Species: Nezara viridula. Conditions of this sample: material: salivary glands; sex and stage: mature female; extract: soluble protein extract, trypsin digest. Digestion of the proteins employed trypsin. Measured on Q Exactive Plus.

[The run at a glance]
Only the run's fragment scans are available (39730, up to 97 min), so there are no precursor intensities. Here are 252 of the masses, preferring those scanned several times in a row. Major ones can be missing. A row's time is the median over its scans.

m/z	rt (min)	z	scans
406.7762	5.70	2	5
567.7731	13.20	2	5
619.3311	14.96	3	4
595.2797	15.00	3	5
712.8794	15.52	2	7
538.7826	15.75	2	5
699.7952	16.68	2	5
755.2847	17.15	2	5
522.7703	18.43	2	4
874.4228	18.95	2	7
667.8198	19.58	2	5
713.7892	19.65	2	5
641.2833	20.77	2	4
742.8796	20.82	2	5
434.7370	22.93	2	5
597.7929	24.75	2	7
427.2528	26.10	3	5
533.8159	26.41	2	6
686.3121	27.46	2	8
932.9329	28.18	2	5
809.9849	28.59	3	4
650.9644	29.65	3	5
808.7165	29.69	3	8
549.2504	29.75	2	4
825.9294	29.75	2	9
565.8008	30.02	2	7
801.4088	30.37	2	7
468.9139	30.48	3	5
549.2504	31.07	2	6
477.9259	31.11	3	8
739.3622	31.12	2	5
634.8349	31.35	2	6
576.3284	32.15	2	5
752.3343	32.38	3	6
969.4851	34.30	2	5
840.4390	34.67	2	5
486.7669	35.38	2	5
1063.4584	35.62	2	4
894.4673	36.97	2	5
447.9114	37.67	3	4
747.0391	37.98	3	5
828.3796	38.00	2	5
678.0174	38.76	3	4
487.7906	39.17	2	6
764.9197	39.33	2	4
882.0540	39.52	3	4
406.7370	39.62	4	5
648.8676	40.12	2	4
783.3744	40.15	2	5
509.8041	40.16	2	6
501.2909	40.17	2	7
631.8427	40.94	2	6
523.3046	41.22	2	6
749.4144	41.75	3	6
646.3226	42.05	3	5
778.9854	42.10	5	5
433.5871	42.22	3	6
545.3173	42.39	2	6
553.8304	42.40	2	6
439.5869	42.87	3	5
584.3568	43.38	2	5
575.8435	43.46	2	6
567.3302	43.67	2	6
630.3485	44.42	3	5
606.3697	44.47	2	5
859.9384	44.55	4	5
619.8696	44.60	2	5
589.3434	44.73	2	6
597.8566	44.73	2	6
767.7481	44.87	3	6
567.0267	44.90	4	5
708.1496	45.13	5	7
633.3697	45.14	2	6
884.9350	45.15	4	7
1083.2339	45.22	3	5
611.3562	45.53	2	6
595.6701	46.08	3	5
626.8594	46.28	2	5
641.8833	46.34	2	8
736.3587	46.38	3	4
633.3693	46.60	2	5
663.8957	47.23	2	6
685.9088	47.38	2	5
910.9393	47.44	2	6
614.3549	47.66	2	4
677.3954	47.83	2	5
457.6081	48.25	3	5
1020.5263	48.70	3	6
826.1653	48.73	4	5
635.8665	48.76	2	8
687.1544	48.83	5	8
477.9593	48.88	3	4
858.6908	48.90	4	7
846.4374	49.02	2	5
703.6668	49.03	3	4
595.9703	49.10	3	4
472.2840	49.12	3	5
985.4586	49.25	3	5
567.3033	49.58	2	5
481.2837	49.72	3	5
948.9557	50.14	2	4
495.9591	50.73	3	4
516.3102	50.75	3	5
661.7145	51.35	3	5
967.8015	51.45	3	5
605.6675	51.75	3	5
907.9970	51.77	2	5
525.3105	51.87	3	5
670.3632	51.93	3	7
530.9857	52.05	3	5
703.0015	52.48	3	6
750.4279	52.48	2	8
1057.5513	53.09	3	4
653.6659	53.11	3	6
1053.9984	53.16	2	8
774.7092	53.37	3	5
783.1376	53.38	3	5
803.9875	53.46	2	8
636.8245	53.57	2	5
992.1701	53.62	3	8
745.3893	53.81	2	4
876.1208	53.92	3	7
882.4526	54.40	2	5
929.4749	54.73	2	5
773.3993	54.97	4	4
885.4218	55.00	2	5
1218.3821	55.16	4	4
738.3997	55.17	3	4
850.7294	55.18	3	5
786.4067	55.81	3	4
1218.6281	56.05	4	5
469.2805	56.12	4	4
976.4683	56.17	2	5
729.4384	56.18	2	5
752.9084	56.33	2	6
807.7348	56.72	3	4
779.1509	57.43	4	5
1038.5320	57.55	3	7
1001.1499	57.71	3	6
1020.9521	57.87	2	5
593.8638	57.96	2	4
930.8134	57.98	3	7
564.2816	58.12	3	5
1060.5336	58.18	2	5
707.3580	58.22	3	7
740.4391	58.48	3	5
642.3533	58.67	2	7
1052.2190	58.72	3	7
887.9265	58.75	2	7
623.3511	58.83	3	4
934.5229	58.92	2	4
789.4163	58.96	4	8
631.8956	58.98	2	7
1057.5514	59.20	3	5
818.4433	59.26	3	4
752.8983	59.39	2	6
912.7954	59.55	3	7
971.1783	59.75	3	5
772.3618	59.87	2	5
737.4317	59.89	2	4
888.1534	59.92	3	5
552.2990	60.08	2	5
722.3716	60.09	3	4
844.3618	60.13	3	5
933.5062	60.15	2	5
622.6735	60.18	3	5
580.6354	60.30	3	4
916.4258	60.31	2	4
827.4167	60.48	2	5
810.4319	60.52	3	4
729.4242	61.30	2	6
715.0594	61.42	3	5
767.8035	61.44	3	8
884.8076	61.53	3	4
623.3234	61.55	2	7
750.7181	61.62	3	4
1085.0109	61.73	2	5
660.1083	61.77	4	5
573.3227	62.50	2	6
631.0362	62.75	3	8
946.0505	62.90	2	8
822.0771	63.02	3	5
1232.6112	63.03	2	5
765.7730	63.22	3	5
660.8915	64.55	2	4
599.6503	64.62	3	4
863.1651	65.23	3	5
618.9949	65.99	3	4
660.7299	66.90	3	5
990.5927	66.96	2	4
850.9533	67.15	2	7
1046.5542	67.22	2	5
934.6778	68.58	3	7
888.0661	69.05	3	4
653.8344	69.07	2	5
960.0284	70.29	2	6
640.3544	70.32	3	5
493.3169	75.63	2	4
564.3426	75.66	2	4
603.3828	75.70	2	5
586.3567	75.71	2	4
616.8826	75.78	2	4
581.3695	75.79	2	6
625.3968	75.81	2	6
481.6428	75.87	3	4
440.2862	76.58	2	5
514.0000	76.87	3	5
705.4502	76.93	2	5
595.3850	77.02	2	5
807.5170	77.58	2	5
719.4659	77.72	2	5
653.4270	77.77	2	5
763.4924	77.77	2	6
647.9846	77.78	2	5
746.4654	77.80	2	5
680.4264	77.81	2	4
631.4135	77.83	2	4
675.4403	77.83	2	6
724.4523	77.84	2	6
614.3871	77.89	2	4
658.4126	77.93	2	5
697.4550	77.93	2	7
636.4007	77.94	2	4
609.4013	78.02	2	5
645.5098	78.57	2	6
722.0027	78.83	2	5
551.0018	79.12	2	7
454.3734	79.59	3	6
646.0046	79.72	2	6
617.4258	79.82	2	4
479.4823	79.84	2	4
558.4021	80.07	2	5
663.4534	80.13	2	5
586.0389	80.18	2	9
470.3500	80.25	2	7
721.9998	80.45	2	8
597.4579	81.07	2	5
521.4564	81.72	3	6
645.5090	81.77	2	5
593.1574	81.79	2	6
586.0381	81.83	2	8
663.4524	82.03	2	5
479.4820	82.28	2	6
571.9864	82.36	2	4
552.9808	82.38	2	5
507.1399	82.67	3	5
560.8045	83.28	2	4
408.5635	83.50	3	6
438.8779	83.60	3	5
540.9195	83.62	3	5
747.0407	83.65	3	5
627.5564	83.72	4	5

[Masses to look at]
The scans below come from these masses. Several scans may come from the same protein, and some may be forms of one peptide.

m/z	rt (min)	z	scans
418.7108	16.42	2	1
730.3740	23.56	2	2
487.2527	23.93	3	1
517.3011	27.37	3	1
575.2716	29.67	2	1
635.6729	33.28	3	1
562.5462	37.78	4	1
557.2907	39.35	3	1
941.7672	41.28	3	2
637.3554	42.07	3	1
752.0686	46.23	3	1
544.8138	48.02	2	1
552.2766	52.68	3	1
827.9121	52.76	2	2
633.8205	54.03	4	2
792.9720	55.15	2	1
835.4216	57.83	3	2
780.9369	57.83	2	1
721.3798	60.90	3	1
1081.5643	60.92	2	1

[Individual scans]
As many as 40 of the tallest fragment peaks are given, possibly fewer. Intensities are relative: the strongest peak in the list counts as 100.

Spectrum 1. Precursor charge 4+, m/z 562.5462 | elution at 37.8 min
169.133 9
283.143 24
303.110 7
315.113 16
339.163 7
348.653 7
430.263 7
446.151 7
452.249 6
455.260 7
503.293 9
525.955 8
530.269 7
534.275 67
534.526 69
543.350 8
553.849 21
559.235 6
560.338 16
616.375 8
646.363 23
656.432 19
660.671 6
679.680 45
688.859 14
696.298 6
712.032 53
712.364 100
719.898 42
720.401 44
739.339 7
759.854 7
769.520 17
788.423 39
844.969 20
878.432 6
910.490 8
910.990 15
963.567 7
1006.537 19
Annotated peaks: y4 = 503.293, y5 = 616.375, y8 = 963.567, y9^2 = 560.338, y11^2 = 646.363, y12^2 = 719.898, y13^2 = 788.423, y13^3 = 525.955, y14^2 = 844.969, y15^2 = 910.490, y16^3 = 660.671, y17^3 = 679.680, y18^3 = 712.032, y18^4 = 534.275, b5 = 559.235, internal PGC[Carbamidomethyl] = 315.113, internal PGC[Carbamidomethyl]M = 446.151, internal PGC[Carbamidomethyl]MLH = 696.298, y18^4 iso1 = 534.526, y18^3 iso1 = 712.364, y12^2 iso1 = 720.401, y15^2 iso1 = 910.990
Peptide call: IPGC[Carbamidomethyl]MLHFGDRPIHITLNR (99%)

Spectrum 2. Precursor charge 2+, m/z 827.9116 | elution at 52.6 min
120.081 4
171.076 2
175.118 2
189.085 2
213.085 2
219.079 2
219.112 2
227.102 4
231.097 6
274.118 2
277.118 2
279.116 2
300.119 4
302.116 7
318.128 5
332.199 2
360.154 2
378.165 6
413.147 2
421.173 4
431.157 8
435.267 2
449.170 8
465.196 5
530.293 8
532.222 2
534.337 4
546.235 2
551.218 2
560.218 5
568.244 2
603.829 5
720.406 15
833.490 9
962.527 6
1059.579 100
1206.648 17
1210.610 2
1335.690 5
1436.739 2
Annotated peaks: y1 = 175.118, y3 = 435.267, y4 = 534.337, y6 = 720.406, y7 = 833.490, y8 = 962.527, y9 = 1059.579, y9^2 = 530.293, y10 = 1206.648, y10^2 = 603.829, y11 = 1335.690, y12 = 1436.739, b2 = 219.079, b4 = 449.170, b3-18 = 302.116, b4-18 = 431.157, a4 = 421.173, internal ST-18 = 171.076, internal ST = 189.085, internal TE-18 = 213.085, internal PE = 227.102, internal TE = 231.097, internal EF = 277.118, internal STE-18 = 300.119, internal STE = 318.128, internal TEF-18 = 360.154, internal TEF = 378.165, internal STEF = 465.196, imm F = 120.081
Peptide call: MSTEFPEIGEVFIR (99%)

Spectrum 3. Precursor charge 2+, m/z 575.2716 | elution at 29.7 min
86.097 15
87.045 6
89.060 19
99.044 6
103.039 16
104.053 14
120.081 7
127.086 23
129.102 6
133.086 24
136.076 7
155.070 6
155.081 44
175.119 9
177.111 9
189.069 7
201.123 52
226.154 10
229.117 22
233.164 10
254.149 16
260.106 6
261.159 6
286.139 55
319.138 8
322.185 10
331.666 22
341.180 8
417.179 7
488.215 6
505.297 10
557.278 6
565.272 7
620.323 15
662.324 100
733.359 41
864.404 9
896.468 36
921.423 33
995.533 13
Annotated peaks: y1 = 175.119, y2 = 322.185, y5 = 565.272, y6 = 662.324, y6^2 = 331.666, y7 = 733.359, y8 = 864.404, y9 = 921.423, b2 = 229.117, b3 = 286.139, b4 = 417.179, b5 = 488.215, a2 = 201.123, internal GM = 189.069, internal GMA = 260.106, imm L/I = 86.097, imm M = 104.053, imm F = 120.081
Peptide call: DLGMAPGGEFR (99%)
Probable second peptide in the scan: GPVYIDGLTSK (2+, m/z 575.31): b2 = 155.081, b3 = 254.149, y5 = 505.297, y6 = 620.323, y8 = 896.468, y9 = 995.533

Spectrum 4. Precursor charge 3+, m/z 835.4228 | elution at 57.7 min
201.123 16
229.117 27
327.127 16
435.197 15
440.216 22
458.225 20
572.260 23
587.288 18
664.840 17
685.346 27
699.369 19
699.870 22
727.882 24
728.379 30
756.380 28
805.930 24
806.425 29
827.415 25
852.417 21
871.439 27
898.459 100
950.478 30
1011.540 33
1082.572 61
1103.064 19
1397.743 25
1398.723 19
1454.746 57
Annotated peaks: y3 = 435.197, y4 = 572.260, y5 = 685.346, y6 = 756.380, y7 = 827.415, y8 = 898.459, y9 = 1011.540, y10 = 1082.572, y13 = 1397.743, y13^2 = 699.369, y14 = 1454.746, y14^2 = 727.882, y16^2 = 805.930, y17^2 = 871.439, y19^2 = 950.478, y22^2 = 1103.064, b2 = 229.117, b5 = 458.225, b5-18 = 440.216, b6-18 = 587.288, a2 = 201.123, y13^2 iso1 = 699.870, y14^2 iso1 = 728.379, y16^2 iso1 = 806.425
Peptide call: LDAGTFGTMGVGPAFAIAAALHC[Carbamidomethyl]QK (99%)

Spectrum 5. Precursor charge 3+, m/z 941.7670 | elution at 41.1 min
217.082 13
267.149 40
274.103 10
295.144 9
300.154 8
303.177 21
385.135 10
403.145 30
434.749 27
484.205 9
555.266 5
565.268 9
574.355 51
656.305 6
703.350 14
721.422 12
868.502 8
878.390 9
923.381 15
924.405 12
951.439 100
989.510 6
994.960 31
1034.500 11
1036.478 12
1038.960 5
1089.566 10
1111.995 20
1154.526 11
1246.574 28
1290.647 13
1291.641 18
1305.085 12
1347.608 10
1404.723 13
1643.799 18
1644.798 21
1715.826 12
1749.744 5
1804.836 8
Annotated peaks: y8 = 1034.500, y10 = 1246.574, y11 = 1347.608, y15 = 1804.836, y16^2 = 951.439, y17^2 = 994.960, y20^2 = 1154.526, b2 = 217.082, b3 = 274.103, b4 = 403.145, b4-18 = 385.135, internal GEI = 300.154, internal PPSC[Carbamidomethyl]LT = 656.305
Peptide call: SEGEIGYVSPPSC[Carbamidomethyl]LTPDVHYEEMVK (90%)

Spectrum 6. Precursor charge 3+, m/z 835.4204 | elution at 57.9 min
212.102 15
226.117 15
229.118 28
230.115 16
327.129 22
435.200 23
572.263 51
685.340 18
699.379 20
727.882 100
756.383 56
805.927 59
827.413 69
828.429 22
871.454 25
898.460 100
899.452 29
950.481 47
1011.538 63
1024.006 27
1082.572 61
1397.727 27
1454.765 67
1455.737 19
Same precursor as scan 4 and at about the same time. Recurring here: that scan's y10, y13, y13^2, y14, y14^2, y16^2, y17^2 and y19^2.
Annotated peaks: y3 = 435.200, y4 = 572.263, y5 = 685.340, y6 = 756.383, y7 = 827.413, y8 = 898.460, y9 = 1011.538, y10 = 1082.572, y13 = 1397.727, y13^2 = 699.379, y14 = 1454.765, y14^2 = 727.882, y16^2 = 805.927, y17^2 = 871.454, y19^2 = 950.481, y20^2 = 1024.006, b2 = 229.118, internal AGT-18 = 212.102, internal GPA = 226.117, internal AGT = 230.115
Peptide call: LDAGTFGTMGVGPAFAIAAALHC[Carbamidomethyl]QK (99%)

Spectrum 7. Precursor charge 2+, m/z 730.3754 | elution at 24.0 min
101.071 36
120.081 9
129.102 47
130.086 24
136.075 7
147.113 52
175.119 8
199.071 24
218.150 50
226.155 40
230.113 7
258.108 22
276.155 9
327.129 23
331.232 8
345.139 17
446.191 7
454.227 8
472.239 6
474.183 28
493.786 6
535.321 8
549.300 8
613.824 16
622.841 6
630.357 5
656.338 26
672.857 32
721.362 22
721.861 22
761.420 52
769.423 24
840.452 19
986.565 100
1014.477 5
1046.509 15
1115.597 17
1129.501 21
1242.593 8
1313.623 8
Annotated peaks: y1 = 147.113, y2 = 218.150, y3 = 331.232, y5 = 535.321, y7 = 761.420, y9 = 986.565, y9^2 = 493.786, y10 = 1115.597, y12^2 = 672.857, b3 = 345.139, b4 = 474.183, b10 = 1129.501, b11 = 1242.593, b12 = 1313.623, y1-18 = 129.102, y1-17 = 130.086, y10-18^2 = 549.300, y11-17^2 = 613.824, b2-18 = 199.071, b3-18 = 327.129, prec-18^2 = 721.362, prec-17^2 = 721.861, internal PK = 226.155, internal TQ = 230.113, internal QE = 258.108, internal PKPEGF = 656.338, imm Q = 101.071, imm F = 120.081
Peptide call: DTQEPKPEGFLAK (99%)

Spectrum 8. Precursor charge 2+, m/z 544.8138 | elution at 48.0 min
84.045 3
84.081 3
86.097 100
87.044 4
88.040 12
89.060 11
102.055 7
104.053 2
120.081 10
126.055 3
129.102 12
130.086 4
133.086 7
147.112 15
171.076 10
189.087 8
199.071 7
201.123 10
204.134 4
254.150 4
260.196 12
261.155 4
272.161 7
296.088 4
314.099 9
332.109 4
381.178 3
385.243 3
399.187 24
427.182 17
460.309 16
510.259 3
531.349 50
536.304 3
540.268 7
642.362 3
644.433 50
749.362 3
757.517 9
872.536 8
Annotated peaks: y1 = 147.112, y2 = 260.196, y4 = 460.309, y5 = 531.349, y6 = 644.433, y7 = 757.517, y8 = 872.536, b3 = 332.109, y1-18 = 129.102, y1-17 = 130.086, b2-18 = 199.071, b3-18 = 314.099, b4-18 = 427.182, b5-18 = 540.268, a1 = 102.055, a2 = 189.087, prec-17^2 = 536.304, internal SI = 201.123, internal LAS-18 = 254.150, internal LAS = 272.161, internal LLAS = 385.243, imm E-18 = 84.045, imm K-17 = 84.081, imm L/I = 86.097, imm D = 88.040
Peptide call: ESDLLASILK (99%)

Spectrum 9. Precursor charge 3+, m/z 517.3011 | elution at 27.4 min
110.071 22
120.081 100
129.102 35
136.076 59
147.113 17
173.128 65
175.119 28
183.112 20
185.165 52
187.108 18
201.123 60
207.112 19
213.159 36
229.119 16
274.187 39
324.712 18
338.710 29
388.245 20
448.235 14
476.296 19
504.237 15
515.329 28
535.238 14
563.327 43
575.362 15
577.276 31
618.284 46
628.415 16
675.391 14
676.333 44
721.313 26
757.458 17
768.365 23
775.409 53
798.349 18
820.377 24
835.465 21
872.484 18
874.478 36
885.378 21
Annotated peaks: y1 = 175.119, y3 = 448.235, y4 = 577.276, y5 = 676.333, y6 = 775.409, y7 = 874.478, y11^2 = 675.391, b2 = 201.123, b5 = 563.327, b6^2 = 338.710, b7^2 = 388.245, b2-18 = 183.112, b7-18 = 757.458, a2 = 173.128, internal IV-28 = 185.165, internal IV = 213.159, internal VE = 229.119, internal KPHI = 476.296, imm H = 110.071
Peptide call: TVKPHIVVVELC[Carbamidomethyl]R (99%)

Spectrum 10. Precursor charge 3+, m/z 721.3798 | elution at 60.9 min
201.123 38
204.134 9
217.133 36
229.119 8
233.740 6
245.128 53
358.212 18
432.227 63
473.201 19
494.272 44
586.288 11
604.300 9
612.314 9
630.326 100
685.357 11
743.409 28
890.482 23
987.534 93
Annotated peaks: y2 = 204.134, y4 = 432.227, y6 = 630.326, y7 = 743.409, y8 = 890.482, y9 = 987.534, y9^2 = 494.272, b2 = 229.119, b5 = 604.300, y6-18 = 612.314, b4-18 = 473.201, b5-18 = 586.288, b6-18 = 685.357, a2 = 201.123, internal PF-28 = 217.133, internal PF = 245.128, internal LPF = 358.212
Peptide call: EVFDLVNSTGLPFLPTPMGK (90%)

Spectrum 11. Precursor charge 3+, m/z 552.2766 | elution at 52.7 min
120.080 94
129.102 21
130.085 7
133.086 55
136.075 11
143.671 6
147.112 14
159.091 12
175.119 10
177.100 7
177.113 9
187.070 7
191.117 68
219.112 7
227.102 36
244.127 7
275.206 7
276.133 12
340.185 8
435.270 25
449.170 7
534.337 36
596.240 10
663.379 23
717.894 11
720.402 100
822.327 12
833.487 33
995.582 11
Same neutral mass as scan 2, in a different charge state and at about the same time. Shared peaks include that scan's b4, y1, y3, y4, y6 and y7.
Annotated peaks: y1 = 175.119, y3 = 435.270, y4 = 534.337, y5 = 663.379, y6 = 720.402, y7 = 833.487, b4 = 449.170, b5 = 596.240, b7 = 822.327, internal GE = 187.070, internal PE = 227.102, internal PEI = 340.185, imm F = 120.080
Peptide call: MSTEFPEIGEVFIR (99%)

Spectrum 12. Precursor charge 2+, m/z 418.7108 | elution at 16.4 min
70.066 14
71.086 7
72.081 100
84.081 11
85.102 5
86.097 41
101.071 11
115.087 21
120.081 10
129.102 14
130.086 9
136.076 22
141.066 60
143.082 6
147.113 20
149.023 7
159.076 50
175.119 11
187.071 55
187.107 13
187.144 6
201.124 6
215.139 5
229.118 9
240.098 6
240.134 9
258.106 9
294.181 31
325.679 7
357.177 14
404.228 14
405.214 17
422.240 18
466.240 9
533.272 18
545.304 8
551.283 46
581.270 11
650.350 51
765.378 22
Annotated peaks: y1 = 147.113, y2 = 294.181, y3 = 422.240, y4 = 551.283, y5 = 650.350, y5^2 = 325.679, y6 = 765.378, b2 = 187.071, y1-18 = 129.102, y1-17 = 130.086, y3-18 = 404.228, y3-17 = 405.214, y4-18 = 533.272, a2 = 159.076, internal VE-28 = 201.124, internal VE = 229.118, internal EQ-18 = 240.098, internal EQ = 258.106, internal VEQ = 357.177, imm V = 72.081, imm K-17 = 84.081, imm Q = 101.071, imm F = 120.081
Peptide call: ADVEQFK (99%)

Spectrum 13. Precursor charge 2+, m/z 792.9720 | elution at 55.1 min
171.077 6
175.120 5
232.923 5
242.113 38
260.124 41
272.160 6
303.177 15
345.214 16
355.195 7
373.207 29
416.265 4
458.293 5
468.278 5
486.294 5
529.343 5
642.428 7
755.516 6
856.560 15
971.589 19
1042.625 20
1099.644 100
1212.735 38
Annotated peaks: y1 = 175.120, y3 = 303.177, y4 = 416.265, y5 = 529.343, y6 = 642.428, y7 = 755.516, y8 = 856.560, y9 = 971.589, y10 = 1042.625, y11 = 1099.644, y12 = 1212.735, b3 = 260.124, b4 = 373.207, b5 = 486.294, b2-18 = 171.077, b3-18 = 242.113, b4-18 = 355.195, b5-18 = 468.278, a4 = 345.214, internal SAL = 272.160
Peptide call: TSALLGADTILLLGAR (99%)

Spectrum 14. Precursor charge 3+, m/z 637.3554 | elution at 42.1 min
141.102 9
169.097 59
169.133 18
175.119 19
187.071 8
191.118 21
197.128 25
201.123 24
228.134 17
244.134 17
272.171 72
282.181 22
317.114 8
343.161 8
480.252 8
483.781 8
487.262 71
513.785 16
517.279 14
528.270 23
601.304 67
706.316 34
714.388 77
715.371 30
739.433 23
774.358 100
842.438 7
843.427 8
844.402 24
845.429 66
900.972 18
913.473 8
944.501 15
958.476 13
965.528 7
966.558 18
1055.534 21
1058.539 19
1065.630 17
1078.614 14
Annotated peaks: y1 = 175.119, y5 = 487.262, y5^2 = 244.134, y6 = 601.304, y7 = 714.388, y8 = 845.429, y9 = 944.501, y10 = 1058.539, b7 = 739.433, b9 = 966.558, b9^2 = 483.781, b10 = 1065.630
Peptide call: IKDAPTIINVMINPSAGR (90%)

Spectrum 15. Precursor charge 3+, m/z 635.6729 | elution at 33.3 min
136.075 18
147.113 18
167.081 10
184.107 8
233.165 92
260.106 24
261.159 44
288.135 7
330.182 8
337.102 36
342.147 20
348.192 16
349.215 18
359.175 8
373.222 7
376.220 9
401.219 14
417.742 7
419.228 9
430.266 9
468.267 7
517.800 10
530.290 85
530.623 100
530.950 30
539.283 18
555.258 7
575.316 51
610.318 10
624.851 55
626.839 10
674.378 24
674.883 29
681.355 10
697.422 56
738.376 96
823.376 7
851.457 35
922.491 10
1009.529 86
Annotated peaks: nothing assigned
Peptide call: unassigned

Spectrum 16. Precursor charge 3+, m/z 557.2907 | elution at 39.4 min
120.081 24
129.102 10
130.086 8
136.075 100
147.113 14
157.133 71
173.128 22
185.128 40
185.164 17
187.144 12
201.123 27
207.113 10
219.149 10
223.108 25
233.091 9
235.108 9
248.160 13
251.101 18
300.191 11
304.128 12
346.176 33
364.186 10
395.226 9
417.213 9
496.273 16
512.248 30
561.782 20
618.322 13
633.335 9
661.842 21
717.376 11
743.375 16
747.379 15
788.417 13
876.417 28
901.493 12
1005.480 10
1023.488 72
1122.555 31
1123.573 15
Annotated peaks: y1 = 147.113, y2 = 248.160, y3 = 395.226, y4 = 496.273, y5 = 633.335, y6 = 747.379, y7 = 876.417, y8 = 1023.488, y8^2 = 512.248, y9 = 1122.555, y9^2 = 561.782, y10^2 = 618.322, y11^2 = 661.842, y12^2 = 743.375, b2 = 185.128, y1-18 = 129.102, y1-17 = 130.086, y8-18 = 1005.480, b4-18 = 417.213, a2 = 157.133, internal SL-28 = 173.128, internal SL = 201.123, internal AY-28 = 207.113, internal YS-28 = 223.108, internal YS-18 = 233.091, internal AY = 235.108, internal YS = 251.101, internal SLV = 300.191, internal YSL-18 = 346.176, internal YSL = 364.186, imm F = 120.081, imm Y = 136.075
Peptide call: LAYSLVFENHTFTK (99%)

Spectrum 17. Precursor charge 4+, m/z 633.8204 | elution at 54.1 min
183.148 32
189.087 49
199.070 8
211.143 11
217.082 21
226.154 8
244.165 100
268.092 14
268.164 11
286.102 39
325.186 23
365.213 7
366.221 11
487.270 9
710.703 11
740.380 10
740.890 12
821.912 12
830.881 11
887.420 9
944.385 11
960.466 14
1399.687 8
Annotated peaks: y2 = 244.165, y12^2 = 740.380, y13^2 = 821.912, y15^2 = 960.466, y17^3 = 710.703, b2 = 217.082, y2-18 = 226.154, b2-18 = 199.070, b3-18 = 286.102, a2 = 189.087, internal PL-28 = 183.148, internal PL = 211.143, internal PLN = 325.186
Peptide call: DTSVPLNYYTVFHHMQEIIPK (90%)

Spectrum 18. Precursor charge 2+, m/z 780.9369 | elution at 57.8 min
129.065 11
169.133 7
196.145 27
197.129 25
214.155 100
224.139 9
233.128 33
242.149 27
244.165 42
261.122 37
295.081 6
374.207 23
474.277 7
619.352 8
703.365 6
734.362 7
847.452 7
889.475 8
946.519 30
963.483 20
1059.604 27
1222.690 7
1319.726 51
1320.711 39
Annotated peaks: y2 = 244.165, y5 = 619.352, y6 = 734.362, y7 = 847.452, y8 = 946.519, y9 = 1059.604, y10 = 1222.690, y11 = 1319.726, b2 = 242.149, b2-18 = 224.139, a2 = 214.155, internal PY-28 = 233.128, internal PY = 261.122, internal IPY = 374.207
Peptide call: QIPYIVLDFDIPK (99%)

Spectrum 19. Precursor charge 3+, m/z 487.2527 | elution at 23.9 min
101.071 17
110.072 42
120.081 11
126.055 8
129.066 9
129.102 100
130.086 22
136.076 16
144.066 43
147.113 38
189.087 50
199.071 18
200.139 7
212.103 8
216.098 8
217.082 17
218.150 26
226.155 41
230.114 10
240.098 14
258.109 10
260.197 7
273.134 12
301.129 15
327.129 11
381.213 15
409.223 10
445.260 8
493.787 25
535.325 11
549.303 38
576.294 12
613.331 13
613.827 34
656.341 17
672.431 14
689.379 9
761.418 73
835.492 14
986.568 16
Same neutral mass as scan 7, in a different charge state and at about the same time. Shared peaks include that scan's y1, y2, y5, y7, y9 and y9^2.
Annotated peaks: y1 = 147.113, y2 = 218.150, y5 = 535.325, y7 = 761.418, y7^2 = 381.213, y8^2 = 445.260, y9 = 986.568, y9^2 = 493.787, b2 = 217.082, y1-18 = 129.102, y1-17 = 130.086, y2-18 = 200.139, y10-18^2 = 549.303, y11-18^2 = 613.331, y11-17^2 = 613.827, b2-18 = 199.071, b3-18 = 327.129, a2 = 189.087, internal TQ-18 = 212.103, internal PK = 226.155, internal TQ = 230.114, internal QE-18 = 240.098, internal QE = 258.109, internal PKPEGF = 656.341, imm Q = 101.071, imm F = 120.081
Peptide call: DTQEPKPEGFLAK (99%)

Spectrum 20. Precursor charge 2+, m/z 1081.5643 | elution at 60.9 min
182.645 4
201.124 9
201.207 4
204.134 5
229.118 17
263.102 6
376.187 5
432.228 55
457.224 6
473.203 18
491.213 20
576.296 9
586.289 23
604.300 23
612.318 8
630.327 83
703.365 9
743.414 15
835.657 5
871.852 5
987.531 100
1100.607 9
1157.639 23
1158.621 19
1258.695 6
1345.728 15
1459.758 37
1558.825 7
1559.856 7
Same neutral mass as scan 10, at another charge and at about the same time. Shared peaks include that scan's b2, b5, y2, y4, y6, y7 and y9.
Annotated peaks: y2 = 204.134, y4 = 432.228, y6 = 630.327, y7 = 743.414, y9 = 987.531, y10 = 1100.607, y11 = 1157.639, y12 = 1258.695, y13 = 1345.728, y14 = 1459.758, y15 = 1558.825, b2 = 229.118, b3 = 376.187, b4 = 491.213, b5 = 604.300, b6 = 703.365, y6-18 = 612.318, b4-18 = 473.203, b5-18 = 586.289, a2 = 201.124, internal FD = 263.102
Peptide call: EVFDLVNSTGLPFLPTPMGK (99%)

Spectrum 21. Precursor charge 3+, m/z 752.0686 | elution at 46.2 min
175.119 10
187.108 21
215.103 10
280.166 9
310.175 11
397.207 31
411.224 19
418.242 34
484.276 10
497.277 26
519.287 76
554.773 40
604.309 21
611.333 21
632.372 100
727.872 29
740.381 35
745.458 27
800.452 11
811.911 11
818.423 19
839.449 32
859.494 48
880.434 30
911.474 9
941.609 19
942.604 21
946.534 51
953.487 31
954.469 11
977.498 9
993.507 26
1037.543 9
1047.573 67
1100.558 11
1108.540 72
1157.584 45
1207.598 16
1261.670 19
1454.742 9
Annotated peaks: y1 = 175.119, y4 = 418.242, y5 = 519.287, y6 = 632.372, y7 = 745.458, y8 = 859.494, y9 = 946.534, y10 = 1047.573, y12 = 1261.670, b8 = 880.434, b9 = 993.507, b10 = 1108.540, b10^2 = 554.773, b11 = 1207.598, b11^2 = 604.309, b15^2 = 811.911, y20-17^2 = 1037.543, internal VS = 187.108, internal DV = 215.103
Peptide call: YGRPGVSYLDVTSNLLTGSVR (99%)

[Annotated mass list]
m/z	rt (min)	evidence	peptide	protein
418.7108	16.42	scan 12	ADVEQFK	TraB domain-containing protein (A0A9P0MUE7)
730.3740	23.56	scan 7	DTQEPKPEGFLAK	NADH dehydrogenase [ubiquinone] 1 alpha subcomplex subunit 6 (A0A9P0HG96)
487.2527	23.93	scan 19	DTQEPKPEGFLAK	NADH dehydrogenase [ubiquinone] 1 alpha subcomplex subunit 6 (A0A9P0HG96)
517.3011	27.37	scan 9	TVKPHIVVVELC[Carbamidomethyl]R	TraB domain-containing protein (A0A9P0MUE7)
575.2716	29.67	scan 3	DLGMAPGGEFR	TraB domain-containing protein (A0A9P0MUE7)
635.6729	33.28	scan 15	unknown	-
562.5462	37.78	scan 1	IPGC[Carbamidomethyl]MLHFGDRPIHITLNR	TraB domain-containing protein (A0A9P0MUE7)
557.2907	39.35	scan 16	LAYSLVFENHTFTK	TraB domain-containing protein (A0A9P0MUE7)
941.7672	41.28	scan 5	SEGEIGYVSPPSC[Carbamidomethyl]LTPDVHYEEMVK	2-hydroxyacyl-CoA lyase (A0A9P0HPS9)
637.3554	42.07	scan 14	IKDAPTIINVMINPSAGR	2-hydroxyacyl-CoA lyase (A0A9P0HPS9)
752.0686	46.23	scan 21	YGRPGVSYLDVTSNLLTGSVR	2-hydroxyacyl-CoA lyase (A0A9P0HPS9)
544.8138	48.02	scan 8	ESDLLASILK	TraB domain-containing protein (A0A9P0MUE7)
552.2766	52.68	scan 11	MSTEFPEIGEVFIR	TraB domain-containing protein (A0A9P0MUE7)
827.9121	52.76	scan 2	MSTEFPEIGEVFIR	TraB domain-containing protein (A0A9P0MUE7)
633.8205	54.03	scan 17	DTSVPLNYYTVFHHMQEIIPK	2-hydroxyacyl-CoA lyase (A0A9P0HPS9)
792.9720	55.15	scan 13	TSALLGADTILLLGAR	2-hydroxyacyl-CoA lyase (A0A9P0HPS9)
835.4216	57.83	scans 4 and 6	LDAGTFGTMGVGPAFAIAAALHC[Carbamidomethyl]QK	2-hydroxyacyl-CoA lyase (A0A9P0HPS9)
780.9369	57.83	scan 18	QIPYIVLDFDIPK	NADH dehydrogenase [ubiquinone] 1 alpha subcomplex subunit 6 (A0A9P0HG96)
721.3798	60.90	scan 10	EVFDLVNSTGLPFLPTPMGK	2-hydroxyacyl-CoA lyase (A0A9P0HPS9)
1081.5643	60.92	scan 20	EVFDLVNSTGLPFLPTPMGK	2-hydroxyacyl-CoA lyase (A0A9P0HPS9)

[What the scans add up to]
- Scans 1, 2, 3, 8, 9, 11, 12 and 16: 7 peptides of TraB domain-containing protein (NEZAVI_LOCUS13166, A0A9P0MUE7). These scans cover residues 81-93, 146-156, 165-183, 196-226 and 228-241 of its 345 residues.
- Scans 4, 5, 6, 10, 13, 14, 17, 20 and 21: 7 peptides of 2-hydroxyacyl-CoA lyase (NEZAVI_LOCUS13756, A0A9P0HPS9). These scans cover residues 230-250, 302-321, 337-352, 438-458, 486-510, 567-591 and 616-633 of its 646 residues.
- Scans 7, 18 and 19: 2 peptides of NADH dehydrogenase [ubiquinone] 1 alpha subcomplex subunit 6 (NEZAVI_LOCUS10528, A0A9P0HG96). These scans cover residues 39-51 and 106-118 of its 124 residues.